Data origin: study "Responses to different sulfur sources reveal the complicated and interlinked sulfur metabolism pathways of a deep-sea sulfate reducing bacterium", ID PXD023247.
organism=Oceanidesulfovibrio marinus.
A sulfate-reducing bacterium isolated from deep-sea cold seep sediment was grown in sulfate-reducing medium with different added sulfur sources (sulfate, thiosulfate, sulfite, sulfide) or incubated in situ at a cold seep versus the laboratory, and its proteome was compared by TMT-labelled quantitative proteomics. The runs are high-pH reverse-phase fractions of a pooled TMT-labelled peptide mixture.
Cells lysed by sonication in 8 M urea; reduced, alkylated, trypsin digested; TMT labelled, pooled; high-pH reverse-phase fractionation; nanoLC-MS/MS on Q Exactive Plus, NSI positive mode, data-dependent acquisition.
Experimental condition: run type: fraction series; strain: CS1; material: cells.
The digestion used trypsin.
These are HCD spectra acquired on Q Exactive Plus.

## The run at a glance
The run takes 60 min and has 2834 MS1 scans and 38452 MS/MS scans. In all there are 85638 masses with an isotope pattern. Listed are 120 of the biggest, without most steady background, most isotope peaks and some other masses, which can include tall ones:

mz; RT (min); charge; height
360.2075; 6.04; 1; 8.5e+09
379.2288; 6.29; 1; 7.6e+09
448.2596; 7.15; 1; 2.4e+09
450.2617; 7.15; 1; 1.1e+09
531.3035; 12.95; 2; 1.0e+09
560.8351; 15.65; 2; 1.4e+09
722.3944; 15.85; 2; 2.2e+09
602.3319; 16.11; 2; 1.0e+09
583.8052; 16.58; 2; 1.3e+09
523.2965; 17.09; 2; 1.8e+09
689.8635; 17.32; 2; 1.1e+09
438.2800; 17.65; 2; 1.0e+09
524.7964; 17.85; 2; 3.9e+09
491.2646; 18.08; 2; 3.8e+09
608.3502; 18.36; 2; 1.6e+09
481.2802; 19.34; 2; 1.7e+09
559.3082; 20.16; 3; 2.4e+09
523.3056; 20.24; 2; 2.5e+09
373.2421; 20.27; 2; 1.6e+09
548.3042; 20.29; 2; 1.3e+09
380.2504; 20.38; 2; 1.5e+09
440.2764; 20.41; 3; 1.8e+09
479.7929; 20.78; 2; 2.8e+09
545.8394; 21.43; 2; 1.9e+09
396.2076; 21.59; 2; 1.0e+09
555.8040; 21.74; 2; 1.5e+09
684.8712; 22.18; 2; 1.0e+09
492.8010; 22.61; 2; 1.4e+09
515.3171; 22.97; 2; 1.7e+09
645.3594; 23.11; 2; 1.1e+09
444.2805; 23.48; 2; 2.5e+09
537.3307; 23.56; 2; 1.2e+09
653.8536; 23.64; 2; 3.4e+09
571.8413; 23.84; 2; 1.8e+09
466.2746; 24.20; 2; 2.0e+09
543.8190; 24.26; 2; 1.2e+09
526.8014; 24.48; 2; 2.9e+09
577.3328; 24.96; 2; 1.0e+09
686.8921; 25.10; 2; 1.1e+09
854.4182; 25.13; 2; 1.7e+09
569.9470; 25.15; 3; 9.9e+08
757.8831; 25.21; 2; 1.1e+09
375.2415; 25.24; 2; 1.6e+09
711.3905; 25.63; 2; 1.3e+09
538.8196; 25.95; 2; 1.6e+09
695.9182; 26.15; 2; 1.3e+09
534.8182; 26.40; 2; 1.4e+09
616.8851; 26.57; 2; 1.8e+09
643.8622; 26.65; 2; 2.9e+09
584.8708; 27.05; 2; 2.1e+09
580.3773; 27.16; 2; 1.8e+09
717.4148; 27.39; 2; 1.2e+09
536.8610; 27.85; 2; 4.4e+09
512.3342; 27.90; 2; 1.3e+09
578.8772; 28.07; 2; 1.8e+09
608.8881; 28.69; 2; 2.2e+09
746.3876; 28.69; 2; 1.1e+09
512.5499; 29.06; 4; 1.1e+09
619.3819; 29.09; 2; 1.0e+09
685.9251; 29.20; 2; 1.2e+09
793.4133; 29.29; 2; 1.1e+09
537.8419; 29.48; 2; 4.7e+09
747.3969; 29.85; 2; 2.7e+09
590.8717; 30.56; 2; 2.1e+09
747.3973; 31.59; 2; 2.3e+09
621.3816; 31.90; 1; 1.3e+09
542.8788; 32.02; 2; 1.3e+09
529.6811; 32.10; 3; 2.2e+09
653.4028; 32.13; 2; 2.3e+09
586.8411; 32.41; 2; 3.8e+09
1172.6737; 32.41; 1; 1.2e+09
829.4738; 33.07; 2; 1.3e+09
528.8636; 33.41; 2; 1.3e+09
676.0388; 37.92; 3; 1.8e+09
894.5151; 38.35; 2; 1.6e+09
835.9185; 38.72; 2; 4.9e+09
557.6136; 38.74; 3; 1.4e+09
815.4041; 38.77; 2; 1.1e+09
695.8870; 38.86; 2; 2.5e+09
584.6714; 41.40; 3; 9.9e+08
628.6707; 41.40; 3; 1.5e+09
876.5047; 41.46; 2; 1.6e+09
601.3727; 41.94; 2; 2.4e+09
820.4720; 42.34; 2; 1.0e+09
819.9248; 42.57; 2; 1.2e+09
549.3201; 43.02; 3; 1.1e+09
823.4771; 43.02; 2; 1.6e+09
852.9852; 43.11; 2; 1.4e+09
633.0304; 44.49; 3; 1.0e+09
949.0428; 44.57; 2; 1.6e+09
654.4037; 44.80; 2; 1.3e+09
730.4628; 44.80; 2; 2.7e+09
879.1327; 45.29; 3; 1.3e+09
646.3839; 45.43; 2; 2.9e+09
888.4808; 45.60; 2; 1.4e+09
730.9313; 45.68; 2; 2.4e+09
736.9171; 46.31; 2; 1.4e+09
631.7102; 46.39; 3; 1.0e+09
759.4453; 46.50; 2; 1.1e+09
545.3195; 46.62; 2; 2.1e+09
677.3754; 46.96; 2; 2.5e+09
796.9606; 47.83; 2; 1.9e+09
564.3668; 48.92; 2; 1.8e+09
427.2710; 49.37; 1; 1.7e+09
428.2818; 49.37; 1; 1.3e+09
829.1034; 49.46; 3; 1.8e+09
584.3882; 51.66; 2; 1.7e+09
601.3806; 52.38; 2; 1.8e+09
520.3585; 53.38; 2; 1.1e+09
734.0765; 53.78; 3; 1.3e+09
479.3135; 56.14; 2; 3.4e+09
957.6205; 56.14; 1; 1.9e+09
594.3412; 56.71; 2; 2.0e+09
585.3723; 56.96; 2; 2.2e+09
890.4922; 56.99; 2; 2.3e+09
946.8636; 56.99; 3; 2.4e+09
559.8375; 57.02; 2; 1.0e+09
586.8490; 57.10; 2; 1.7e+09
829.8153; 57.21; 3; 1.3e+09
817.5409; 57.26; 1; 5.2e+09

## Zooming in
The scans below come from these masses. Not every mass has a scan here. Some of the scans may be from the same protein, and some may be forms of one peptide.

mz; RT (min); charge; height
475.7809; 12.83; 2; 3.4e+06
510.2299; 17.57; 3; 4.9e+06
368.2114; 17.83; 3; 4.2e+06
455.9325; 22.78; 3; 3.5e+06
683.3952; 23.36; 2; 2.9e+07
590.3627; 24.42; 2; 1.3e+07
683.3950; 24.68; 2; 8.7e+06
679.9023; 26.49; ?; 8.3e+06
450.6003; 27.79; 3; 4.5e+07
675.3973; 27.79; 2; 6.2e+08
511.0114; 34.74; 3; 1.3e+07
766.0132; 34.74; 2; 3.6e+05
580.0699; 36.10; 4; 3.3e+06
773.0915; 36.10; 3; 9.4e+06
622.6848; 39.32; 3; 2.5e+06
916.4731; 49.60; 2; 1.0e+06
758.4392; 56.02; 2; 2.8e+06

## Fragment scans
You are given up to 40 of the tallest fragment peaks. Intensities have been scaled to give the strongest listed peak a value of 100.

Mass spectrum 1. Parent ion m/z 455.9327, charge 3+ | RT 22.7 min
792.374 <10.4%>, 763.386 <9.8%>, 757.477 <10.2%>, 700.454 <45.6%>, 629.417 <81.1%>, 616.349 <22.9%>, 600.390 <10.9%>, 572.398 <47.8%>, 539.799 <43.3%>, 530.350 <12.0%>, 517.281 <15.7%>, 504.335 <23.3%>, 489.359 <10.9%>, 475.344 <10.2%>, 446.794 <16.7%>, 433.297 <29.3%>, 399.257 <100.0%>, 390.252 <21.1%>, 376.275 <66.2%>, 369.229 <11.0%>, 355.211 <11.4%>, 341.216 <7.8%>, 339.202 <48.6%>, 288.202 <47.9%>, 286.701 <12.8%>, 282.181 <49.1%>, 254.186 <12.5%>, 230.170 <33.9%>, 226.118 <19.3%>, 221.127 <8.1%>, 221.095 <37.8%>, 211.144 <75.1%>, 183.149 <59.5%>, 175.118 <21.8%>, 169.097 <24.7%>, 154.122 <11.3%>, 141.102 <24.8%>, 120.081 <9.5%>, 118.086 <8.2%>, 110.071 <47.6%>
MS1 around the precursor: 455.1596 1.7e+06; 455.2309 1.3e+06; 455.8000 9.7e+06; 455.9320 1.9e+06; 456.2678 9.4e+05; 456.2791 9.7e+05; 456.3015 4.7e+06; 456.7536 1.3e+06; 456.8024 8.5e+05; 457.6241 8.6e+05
Candidate: (tmt)-ATDVM(ox)VAGK(tmt) [90%]
Peak labels:
ion	m/z
intact tag	230.17
y1	376.28
y2	433.30
y3	504.34
b3	517.28
b4	616.35
b5	763.39

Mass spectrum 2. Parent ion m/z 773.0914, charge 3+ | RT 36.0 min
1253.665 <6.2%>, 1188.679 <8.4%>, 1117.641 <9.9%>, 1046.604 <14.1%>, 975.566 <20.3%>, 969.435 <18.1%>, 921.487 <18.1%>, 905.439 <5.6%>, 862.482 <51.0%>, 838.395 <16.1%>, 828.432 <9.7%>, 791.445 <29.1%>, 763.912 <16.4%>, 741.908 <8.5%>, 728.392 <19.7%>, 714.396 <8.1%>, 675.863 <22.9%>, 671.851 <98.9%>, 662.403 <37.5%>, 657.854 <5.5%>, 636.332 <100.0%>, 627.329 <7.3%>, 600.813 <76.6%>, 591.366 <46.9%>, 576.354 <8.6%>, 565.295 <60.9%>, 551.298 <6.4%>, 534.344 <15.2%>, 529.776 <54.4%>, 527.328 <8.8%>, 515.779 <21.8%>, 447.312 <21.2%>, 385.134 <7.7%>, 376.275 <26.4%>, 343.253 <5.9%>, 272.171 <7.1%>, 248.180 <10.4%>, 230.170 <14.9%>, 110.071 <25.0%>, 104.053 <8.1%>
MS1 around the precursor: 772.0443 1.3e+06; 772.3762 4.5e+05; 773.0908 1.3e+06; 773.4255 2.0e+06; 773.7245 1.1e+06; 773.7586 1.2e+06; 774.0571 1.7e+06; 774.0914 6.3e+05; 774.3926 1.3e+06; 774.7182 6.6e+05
Candidate: (tmt)-IFSTQDHAAAAIAEAGSAK(tmt) [99%]
Peak labels:
ion	m/z
immonium H	110.07
intact tag	230.17
b1	343.25
y1	376.28
y2	447.31
b7++	529.78
y3	534.34
b8++	565.30
y4	591.37
b9++	600.81
b10-H2O++	627.33
b10++	636.33
y5	662.40
b11++	671.85
b12++	728.39
b13++	763.91
y6	791.45
b14++	828.43
y7	862.48
b6	921.49
y8	975.57
y9	1046.60
y10	1117.64
y11	1188.68

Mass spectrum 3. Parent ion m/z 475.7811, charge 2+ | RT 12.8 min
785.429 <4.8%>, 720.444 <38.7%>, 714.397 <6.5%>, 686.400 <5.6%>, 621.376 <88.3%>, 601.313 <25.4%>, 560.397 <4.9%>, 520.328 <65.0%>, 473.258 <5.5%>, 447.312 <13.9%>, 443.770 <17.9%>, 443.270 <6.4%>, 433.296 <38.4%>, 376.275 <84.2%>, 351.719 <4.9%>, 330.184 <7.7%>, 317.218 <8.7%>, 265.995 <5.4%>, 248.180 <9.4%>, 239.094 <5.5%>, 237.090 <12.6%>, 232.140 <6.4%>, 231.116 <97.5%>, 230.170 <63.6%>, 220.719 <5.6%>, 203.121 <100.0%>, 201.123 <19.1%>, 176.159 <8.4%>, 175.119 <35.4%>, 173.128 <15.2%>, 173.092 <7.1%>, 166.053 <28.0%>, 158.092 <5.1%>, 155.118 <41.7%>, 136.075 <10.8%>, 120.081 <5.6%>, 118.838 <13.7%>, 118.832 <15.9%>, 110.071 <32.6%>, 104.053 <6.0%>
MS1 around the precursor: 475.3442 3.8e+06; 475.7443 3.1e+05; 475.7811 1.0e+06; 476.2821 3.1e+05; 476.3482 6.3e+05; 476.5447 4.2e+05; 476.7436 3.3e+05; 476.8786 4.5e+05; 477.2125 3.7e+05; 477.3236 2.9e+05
Candidate: VMVTSGK(tmt) [98%]
Peak labels:
ion	m/z
immonium M	104.05
int. VT-CO	173.13
int. VT	201.12
a2	203.12
intact tag	230.17
b2	231.12
b3	330.18
y5-H2O++	351.72
y1	376.28
y2	433.30
y3	520.33
y4	621.38
y5	720.44

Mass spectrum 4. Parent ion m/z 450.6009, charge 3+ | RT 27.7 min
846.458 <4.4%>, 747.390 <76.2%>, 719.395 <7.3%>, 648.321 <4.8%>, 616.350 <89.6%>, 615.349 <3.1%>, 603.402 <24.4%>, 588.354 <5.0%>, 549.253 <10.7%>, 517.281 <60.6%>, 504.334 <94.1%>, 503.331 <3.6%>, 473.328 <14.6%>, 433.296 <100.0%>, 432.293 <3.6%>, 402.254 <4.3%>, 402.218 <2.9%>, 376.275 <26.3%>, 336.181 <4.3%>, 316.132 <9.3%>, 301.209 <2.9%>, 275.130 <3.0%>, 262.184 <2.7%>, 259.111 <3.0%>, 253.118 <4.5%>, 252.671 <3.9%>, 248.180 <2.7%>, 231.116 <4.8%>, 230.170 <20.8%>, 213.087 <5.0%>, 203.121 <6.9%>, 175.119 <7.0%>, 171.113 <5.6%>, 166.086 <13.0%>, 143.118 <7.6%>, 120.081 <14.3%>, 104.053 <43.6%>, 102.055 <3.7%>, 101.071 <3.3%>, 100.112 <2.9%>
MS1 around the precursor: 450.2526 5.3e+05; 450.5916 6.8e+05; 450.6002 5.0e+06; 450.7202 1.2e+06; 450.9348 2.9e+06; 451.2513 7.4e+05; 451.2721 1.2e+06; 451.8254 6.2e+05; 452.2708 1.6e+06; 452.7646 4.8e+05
Compared with scan 1, the neutral mass is about 16.00 Da lighter. Recurring here: that scan's b3, b4, y1, y2 and y3. Moved by the same mass: scan 1's b5 to 747.39.
Candidate: (tmt)-ATDVMVAGK(tmt) [99%]
Peak labels:
ion	m/z
immonium M	104.05
int. VA-CO	143.12
int. VA	171.11
int. VM-CO	203.12
intact tag	230.17
int. VM	231.12
y3++	252.67
b1	301.21
y1	376.28
b2	402.25
y2	433.30
y3	504.33
b3	517.28
a4	588.35
y4	603.40
b4	616.35
a5	719.40
b5	747.39
b6	846.46

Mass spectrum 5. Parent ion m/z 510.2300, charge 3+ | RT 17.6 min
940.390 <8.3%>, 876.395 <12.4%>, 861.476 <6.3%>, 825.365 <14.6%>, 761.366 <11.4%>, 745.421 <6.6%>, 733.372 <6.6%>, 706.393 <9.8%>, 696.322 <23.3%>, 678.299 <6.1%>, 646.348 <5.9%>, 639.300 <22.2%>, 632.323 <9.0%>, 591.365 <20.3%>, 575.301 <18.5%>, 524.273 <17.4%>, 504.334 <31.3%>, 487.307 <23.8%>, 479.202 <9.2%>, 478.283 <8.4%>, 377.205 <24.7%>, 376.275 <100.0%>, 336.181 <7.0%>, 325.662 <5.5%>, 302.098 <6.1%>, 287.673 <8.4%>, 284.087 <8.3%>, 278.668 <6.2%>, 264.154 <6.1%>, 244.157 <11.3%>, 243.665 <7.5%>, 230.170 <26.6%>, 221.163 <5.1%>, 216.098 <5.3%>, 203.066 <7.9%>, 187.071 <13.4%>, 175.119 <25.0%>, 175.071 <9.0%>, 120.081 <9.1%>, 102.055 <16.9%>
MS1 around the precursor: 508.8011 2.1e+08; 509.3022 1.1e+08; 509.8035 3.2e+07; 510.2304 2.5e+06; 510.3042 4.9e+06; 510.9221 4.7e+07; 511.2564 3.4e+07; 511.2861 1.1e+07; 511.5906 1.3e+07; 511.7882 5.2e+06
Candidate: (tmt)-AM(ox)DDVC(cam)IGC(cam)SR [55%]
Peak labels:
ion	m/z
y1	175.12
intact tag	230.17
y4	479.20
b4	678.30
Probable second peptide in the scan: (tmt)-M(ox)FDGEDSQK(tmt), 3+, precursor 510.92. Ions: y1 376.28, y2 504.33, b2 524.27, y3 591.37, b3 639.30, b4 696.32, y4 706.39, b5 825.37, b6 940.39

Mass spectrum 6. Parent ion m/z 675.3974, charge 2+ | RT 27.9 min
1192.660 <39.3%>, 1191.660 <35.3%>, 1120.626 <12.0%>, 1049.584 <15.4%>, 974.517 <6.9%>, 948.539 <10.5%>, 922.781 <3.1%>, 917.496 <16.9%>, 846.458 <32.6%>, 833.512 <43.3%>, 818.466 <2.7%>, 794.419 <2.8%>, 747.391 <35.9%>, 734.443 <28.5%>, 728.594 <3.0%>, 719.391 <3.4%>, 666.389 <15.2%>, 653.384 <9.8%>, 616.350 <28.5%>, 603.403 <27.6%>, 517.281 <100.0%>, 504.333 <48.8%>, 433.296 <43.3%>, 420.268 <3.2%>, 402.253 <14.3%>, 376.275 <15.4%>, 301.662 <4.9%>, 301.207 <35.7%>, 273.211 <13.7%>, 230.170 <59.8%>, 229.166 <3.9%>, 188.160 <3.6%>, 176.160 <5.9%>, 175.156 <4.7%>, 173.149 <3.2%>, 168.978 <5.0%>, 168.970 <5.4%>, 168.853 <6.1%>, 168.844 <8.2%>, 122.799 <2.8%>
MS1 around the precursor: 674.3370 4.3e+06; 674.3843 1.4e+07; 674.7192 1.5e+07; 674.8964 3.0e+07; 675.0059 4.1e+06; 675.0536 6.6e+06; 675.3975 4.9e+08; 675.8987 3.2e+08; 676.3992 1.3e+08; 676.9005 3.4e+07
Same neutral mass as scan 4, in a different charge state and at about the same time. The peaks in common include that scan's b3, b4, b5, b6, y1, y2, y3 and y4.
Candidate: (tmt)-ATDVMVAGK(tmt) [99%]
Peak labels:
ion	m/z
intact tag	230.17
a1	273.21
b1	301.21
y1	376.28
b2	402.25
y2	433.30
y3	504.33
b3	517.28
y4	603.40
b4	616.35
precursor-H2O++	666.39
a5	719.39
y5	734.44
b5	747.39
a6	818.47
y6	833.51
b6	846.46
b7	917.50
y7	948.54
b8	974.52
y8	1049.58

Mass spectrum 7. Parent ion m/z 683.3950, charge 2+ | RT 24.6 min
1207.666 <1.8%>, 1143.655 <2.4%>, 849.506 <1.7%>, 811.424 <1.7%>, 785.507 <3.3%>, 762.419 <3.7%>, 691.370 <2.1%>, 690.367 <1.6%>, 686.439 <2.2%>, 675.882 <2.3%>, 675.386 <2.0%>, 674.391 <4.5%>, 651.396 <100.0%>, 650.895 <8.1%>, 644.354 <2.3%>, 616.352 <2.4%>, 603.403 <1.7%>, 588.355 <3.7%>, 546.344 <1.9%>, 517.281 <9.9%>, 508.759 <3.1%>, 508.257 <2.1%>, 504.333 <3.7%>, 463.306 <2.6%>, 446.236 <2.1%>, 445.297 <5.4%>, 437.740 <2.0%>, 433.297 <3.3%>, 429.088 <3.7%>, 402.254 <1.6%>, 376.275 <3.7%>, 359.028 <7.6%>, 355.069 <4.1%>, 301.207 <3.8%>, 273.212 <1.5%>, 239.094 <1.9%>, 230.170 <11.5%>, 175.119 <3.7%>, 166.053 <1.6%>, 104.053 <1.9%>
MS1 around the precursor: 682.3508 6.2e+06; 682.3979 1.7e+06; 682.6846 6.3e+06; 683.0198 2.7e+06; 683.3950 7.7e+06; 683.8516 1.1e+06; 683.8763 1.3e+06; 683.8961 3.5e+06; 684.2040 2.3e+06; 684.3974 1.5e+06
The same neutral mass as scan 1, in a different charge state, but 2 min later. Recurring here: that scan's b3, b4, y1, y2 and y3.
Candidate: (tmt)-ATDVM(ox)VAGK(tmt) [99%]
Peak labels:
ion	m/z
immonium M	104.05
intact tag	230.17
a1	273.21
b1	301.21
y1	376.28
b2	402.25
y2	433.30
y3	504.33
b3	517.28
a4	588.36
y4	603.40
b4	616.35
precursor-CH4SO++	651.40
precursor-H2O++	674.39
y5-CH4SO	686.44
y6-CH4SO	785.51
y6	849.51

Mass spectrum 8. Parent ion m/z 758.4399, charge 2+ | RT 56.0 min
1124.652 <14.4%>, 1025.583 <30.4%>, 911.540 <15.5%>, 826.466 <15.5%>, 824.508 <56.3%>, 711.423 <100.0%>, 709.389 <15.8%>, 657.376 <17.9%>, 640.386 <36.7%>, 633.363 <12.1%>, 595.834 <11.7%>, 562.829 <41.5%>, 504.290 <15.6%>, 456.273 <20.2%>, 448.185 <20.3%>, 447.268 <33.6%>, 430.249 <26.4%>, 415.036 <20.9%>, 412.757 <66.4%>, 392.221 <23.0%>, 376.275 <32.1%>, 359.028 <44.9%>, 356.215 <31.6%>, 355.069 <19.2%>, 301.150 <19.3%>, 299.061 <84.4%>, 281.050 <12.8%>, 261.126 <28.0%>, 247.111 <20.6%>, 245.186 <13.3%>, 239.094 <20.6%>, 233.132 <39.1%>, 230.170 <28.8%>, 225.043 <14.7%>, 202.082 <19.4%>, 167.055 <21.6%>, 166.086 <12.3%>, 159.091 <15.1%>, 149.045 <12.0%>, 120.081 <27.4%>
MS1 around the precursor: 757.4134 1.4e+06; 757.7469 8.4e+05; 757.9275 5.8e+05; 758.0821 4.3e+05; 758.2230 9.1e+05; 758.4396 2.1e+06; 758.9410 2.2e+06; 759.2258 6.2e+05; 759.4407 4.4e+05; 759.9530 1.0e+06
Candidate: (tmt)-EAPIAISNVM(ox)LL [99%]
Peak labels:
ion	m/z
intact tag	230.17
y2	245.19
int. SNV	301.15
y3	392.22
b2	430.25
int. SNVM(ox)	448.19
b4	640.39
b5	711.42
b6	824.51
b7	911.54
b8	1025.58
b9	1124.65

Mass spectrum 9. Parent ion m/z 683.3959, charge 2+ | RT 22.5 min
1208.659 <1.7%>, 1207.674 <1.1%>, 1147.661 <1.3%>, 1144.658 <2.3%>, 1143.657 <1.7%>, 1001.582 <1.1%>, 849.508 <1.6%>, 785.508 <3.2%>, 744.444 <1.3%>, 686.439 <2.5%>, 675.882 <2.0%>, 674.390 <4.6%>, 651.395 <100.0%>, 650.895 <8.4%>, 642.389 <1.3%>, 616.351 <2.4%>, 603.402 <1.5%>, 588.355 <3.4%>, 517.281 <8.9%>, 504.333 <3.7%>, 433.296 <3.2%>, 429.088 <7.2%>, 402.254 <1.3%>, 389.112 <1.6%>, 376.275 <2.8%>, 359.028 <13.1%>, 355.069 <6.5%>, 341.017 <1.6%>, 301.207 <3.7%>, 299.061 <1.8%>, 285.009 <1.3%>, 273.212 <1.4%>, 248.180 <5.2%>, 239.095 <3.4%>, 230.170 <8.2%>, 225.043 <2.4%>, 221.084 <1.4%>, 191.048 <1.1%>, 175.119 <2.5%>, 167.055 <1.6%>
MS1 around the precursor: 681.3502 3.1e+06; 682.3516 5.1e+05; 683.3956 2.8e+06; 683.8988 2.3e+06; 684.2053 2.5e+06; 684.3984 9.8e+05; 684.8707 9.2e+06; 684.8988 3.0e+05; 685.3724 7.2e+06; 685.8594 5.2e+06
The same neutral mass as scan 1, at another charge and at about the same time. The peaks in common include that scan's b3, b4, y1, y2 and y3.
Candidate: (tmt)-ATDVM(ox)VAGK(tmt) [99%]
Peak labels:
ion	m/z
intact tag	230.17
a1	273.21
b1	301.21
y1	376.28
b2	402.25
y2	433.30
y3	504.33
b3	517.28
a4	588.36
y4	603.40
b4	616.35
precursor-CH4SO++	651.40
precursor-H2O++	674.39
y5-CH4SO	686.44
y6-CH4SO	785.51
y6	849.51
y8-CH4SO	1001.58

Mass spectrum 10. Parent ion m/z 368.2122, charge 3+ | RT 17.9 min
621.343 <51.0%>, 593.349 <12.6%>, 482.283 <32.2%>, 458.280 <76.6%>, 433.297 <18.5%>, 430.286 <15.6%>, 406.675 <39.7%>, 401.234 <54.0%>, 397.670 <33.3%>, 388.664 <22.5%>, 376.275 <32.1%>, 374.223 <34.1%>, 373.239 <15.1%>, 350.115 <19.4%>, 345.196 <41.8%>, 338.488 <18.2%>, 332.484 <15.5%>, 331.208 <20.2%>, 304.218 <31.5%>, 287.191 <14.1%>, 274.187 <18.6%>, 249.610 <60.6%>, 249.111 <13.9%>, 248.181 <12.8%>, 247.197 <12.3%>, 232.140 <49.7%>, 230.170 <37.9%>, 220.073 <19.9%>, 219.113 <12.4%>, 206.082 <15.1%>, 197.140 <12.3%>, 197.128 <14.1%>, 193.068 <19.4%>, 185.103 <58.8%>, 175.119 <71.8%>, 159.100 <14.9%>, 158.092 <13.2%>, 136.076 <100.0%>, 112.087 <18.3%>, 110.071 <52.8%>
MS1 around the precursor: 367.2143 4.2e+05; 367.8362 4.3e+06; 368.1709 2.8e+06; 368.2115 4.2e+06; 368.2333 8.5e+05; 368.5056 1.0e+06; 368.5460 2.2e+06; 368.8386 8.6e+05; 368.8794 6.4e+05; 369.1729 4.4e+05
Candidate: (tmt)-DLYLHGR [99%]
Peak labels:
ion	m/z
immonium H	110.07
immonium R-NH3	112.09
immonium Y	136.08
y1-NH3	158.09
y1	175.12
y3++	185.10
intact tag	230.17
y2	232.14
b1	345.20
a2	430.29
b2	458.28
y4	482.28
a3	593.35
b3	621.34

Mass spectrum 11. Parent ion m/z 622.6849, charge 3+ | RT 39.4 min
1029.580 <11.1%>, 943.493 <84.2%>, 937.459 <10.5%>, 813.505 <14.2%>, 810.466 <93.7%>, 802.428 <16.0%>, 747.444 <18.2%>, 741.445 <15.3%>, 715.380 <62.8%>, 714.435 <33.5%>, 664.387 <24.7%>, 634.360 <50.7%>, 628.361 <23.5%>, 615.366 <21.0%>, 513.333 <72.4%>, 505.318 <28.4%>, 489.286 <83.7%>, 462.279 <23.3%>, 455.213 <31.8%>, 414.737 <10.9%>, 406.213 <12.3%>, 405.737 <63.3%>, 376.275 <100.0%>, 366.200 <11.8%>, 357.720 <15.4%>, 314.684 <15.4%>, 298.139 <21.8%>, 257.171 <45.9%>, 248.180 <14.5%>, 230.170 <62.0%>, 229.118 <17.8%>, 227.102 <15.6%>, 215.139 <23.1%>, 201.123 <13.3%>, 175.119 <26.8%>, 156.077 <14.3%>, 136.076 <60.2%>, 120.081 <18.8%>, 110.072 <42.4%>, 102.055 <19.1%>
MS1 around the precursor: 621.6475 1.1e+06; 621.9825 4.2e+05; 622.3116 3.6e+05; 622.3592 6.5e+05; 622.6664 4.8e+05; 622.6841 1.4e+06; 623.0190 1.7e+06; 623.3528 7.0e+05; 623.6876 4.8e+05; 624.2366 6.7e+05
Candidate: (tmt)-STAPELDLS(-h2o)LDHK(tmt) [90%]
Peak labels:
ion	m/z
immonium E	102.06
immonium H	110.07
int. LD-CO	201.12
int. PE	227.10
int. LD	229.12
intact tag	230.17
y2++	257.17
int. APE	298.14
y3++	314.68
y1	376.28
y5++	405.74
int. PELD	455.21
y6++	462.28
b3	489.29
y2	513.33
y3	628.36
b5	715.38
y4	741.45
y5	810.47
b7	943.49

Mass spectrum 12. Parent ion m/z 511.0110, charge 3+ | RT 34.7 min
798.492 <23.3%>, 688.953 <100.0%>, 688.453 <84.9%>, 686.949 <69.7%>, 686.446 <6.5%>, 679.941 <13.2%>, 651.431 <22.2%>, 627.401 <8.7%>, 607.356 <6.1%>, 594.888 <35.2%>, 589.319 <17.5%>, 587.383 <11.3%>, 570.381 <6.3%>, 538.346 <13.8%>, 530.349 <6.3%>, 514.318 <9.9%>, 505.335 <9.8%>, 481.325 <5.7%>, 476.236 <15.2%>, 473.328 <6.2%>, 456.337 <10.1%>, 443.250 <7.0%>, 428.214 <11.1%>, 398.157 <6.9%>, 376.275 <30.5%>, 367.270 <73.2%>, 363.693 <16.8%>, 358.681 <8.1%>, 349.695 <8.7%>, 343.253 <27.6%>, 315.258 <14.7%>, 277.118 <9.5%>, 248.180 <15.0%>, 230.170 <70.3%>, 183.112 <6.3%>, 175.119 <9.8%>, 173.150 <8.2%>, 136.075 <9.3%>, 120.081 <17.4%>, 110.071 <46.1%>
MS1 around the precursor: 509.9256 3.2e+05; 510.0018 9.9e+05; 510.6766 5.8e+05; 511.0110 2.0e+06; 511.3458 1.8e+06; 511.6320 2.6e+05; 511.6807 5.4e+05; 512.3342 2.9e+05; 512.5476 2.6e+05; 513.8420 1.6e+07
Candidate: (tmt)-ILNIDK(tmt)K(tmt) [99%]
Peak labels:
ion	m/z
intact tag	230.17
a1	315.26
b1	343.25
y2++	367.27
y1	376.28
b2	456.34
y4++	481.33
precursor-NH3+++	505.34
y5++	538.35
b3	570.38
y6++	594.89
b5	798.49

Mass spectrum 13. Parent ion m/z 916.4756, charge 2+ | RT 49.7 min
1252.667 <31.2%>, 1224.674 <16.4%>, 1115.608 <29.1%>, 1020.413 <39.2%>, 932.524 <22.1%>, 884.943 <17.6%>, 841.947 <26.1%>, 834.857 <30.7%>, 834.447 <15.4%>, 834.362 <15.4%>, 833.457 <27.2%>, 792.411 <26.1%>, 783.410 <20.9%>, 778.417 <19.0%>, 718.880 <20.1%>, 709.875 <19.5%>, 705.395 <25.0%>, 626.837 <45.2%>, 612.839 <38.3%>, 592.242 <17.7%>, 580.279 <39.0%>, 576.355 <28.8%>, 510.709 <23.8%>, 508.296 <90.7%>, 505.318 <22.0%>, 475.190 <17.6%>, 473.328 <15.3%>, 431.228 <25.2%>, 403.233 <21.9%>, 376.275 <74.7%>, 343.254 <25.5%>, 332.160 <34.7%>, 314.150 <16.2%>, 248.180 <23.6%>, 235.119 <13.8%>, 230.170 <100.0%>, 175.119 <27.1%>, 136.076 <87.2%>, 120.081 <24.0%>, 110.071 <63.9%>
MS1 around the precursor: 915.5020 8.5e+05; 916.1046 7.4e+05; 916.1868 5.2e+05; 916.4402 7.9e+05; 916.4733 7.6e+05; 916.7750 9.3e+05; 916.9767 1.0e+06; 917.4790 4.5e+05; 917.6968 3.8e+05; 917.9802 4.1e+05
Candidate: (tmt)-LVNLGC(cam)ATGHPSFVM [70%]
Peak labels:
ion	m/z
immonium H	110.07
immonium F	120.08
intact tag	230.17
int. PSF-H2O	314.15
int. PSF	332.16
b1	343.25
int. PSFV	431.23
y5	580.28
b10++	626.84
b12-H2O++	709.88
b12++	718.88
b13-H2O++	783.41
b13++	792.41
b14++	841.95
b9	1115.61
a10	1224.67
b10	1252.67

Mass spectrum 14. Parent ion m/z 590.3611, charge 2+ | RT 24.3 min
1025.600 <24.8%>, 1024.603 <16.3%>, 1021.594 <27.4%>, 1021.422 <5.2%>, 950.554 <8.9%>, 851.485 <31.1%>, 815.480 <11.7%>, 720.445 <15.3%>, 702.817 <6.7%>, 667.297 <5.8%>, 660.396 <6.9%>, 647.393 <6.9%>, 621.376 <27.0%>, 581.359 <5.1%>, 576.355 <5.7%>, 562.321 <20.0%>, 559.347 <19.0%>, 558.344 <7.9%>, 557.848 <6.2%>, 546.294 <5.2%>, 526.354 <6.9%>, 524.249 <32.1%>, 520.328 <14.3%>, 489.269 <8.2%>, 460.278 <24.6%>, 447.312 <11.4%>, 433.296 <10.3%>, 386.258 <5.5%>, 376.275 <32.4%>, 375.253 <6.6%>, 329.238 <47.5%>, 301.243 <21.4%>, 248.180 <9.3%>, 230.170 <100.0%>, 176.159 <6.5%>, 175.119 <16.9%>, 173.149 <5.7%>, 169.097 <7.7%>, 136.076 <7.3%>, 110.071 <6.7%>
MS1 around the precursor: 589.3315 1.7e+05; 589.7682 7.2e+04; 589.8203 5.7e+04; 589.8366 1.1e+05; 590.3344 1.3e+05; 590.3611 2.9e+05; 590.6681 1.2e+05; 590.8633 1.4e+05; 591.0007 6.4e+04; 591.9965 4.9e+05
Against scan 3, the neutral mass is about 229.16 Da heavier. Shared peaks include scan 3's y1, y2, y3, y4 and y5. Shifted by that mass: that scan's b2 to 460.28, b3 to 559.35.
Candidate: (tmt)-VMVTSGK(tmt) [99%]
Peak labels:
ion	m/z
intact tag	230.17
a1	301.24
b1	329.24
y1	376.28
y2	433.30
b2	460.28
y3	520.33
b3	559.35
precursor-H2O++	581.36
y4	621.38
b4	660.40
y5	720.45
y6	851.49

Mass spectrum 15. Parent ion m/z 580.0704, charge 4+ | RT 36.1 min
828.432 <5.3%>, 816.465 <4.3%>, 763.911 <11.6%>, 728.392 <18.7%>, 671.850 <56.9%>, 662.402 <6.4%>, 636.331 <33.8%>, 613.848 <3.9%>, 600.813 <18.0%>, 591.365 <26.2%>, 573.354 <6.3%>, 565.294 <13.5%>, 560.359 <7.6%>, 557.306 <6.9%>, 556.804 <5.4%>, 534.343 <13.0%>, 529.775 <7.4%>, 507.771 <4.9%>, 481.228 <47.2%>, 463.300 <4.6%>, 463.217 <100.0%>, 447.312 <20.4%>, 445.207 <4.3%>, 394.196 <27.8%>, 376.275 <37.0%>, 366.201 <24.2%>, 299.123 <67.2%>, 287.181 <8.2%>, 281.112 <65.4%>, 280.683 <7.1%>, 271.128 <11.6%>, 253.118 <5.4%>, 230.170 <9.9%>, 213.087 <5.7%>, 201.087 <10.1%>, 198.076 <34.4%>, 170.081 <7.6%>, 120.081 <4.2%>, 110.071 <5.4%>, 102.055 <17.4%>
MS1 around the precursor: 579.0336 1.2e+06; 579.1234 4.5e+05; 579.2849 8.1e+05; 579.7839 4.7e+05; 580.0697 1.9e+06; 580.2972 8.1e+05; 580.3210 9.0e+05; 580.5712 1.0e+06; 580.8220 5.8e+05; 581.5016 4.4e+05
The same neutral mass as scan 2, at another charge and at about the same time. Shared peaks include scan 2's b12++, b13++, b14++, y1, y2, y3, y4 and y5.
Candidate: (tmt)-IFSTQDHAAAAIAEAGSAK(tmt) [99%]
Peak labels:
ion	m/z
immonium E	102.06
immonium H	110.07
immonium F	120.08
intact tag	230.17
y4-H2O++	287.18
y1	376.28
y2	447.31
b7++	529.78
y3	534.34
b8++	565.29
y4-H2O	573.35
y4	591.37
b9++	600.81
b10++	636.33
y5	662.40
b11++	671.85
b12++	728.39
b13++	763.91
b14++	828.43

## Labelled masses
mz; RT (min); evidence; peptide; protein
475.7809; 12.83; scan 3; VMVTSGK(tmt); rplX
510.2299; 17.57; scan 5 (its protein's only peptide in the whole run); (tmt)-AM(ox)DDVC(cam)IGC(cam)SR (uncertain); CGGC domain-containing protein (A0A6P1ZGI5), if the peptide is right (rests on one peptide)
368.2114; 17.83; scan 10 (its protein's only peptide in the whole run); (tmt)-DLYLHGR; DEAD/DEAH box helicase (A0ABX6NMK5) (rests on one peptide)
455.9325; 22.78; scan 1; (tmt)-ATDVM(ox)VAGK(tmt); ahcY
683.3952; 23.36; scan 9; (tmt)-ATDVM(ox)VAGK(tmt); ahcY
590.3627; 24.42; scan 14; (tmt)-VMVTSGK(tmt); rplX
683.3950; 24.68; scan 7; (tmt)-ATDVM(ox)VAGK(tmt); ahcY
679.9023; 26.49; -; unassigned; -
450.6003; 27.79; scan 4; (tmt)-ATDVMVAGK(tmt); ahcY
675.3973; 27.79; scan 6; (tmt)-ATDVMVAGK(tmt); ahcY
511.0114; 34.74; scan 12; (tmt)-ILNIDK(tmt)K(tmt); rplX
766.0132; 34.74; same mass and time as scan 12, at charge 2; (tmt)-ILNIDK(tmt)K(tmt); rplX
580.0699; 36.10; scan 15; (tmt)-IFSTQDHAAAAIAEAGSAK(tmt); ahcY
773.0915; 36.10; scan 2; (tmt)-IFSTQDHAAAAIAEAGSAK(tmt); ahcY
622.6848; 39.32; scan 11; (tmt)-STAPELDLS(-h2o)LDHK(tmt); ahcY
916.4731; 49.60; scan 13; (tmt)-LVNLGC(cam)ATGHPSFVM (uncertain); ahcY, if the peptide is right
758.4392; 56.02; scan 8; (tmt)-EAPIAISNVM(ox)LL; rplX

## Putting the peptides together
- Scans 1, 2, 4, 6, 7, 9, 11 and 15: 3 peptides of Adenosylhomocysteinase (ahcY, A0A6P1ZNC1). These scans cover residues 4-16, 89-107 and 252-260 of its 477 residues. Scan 13 may belong here too.
- Scans 3, 8, 12 and 14: 3 peptides of Large ribosomal subunit protein uL24 (rplX, A0A6P1ZGQ6). These scans cover residues 12-18, 26-32 and 64-75 of its 107 residues.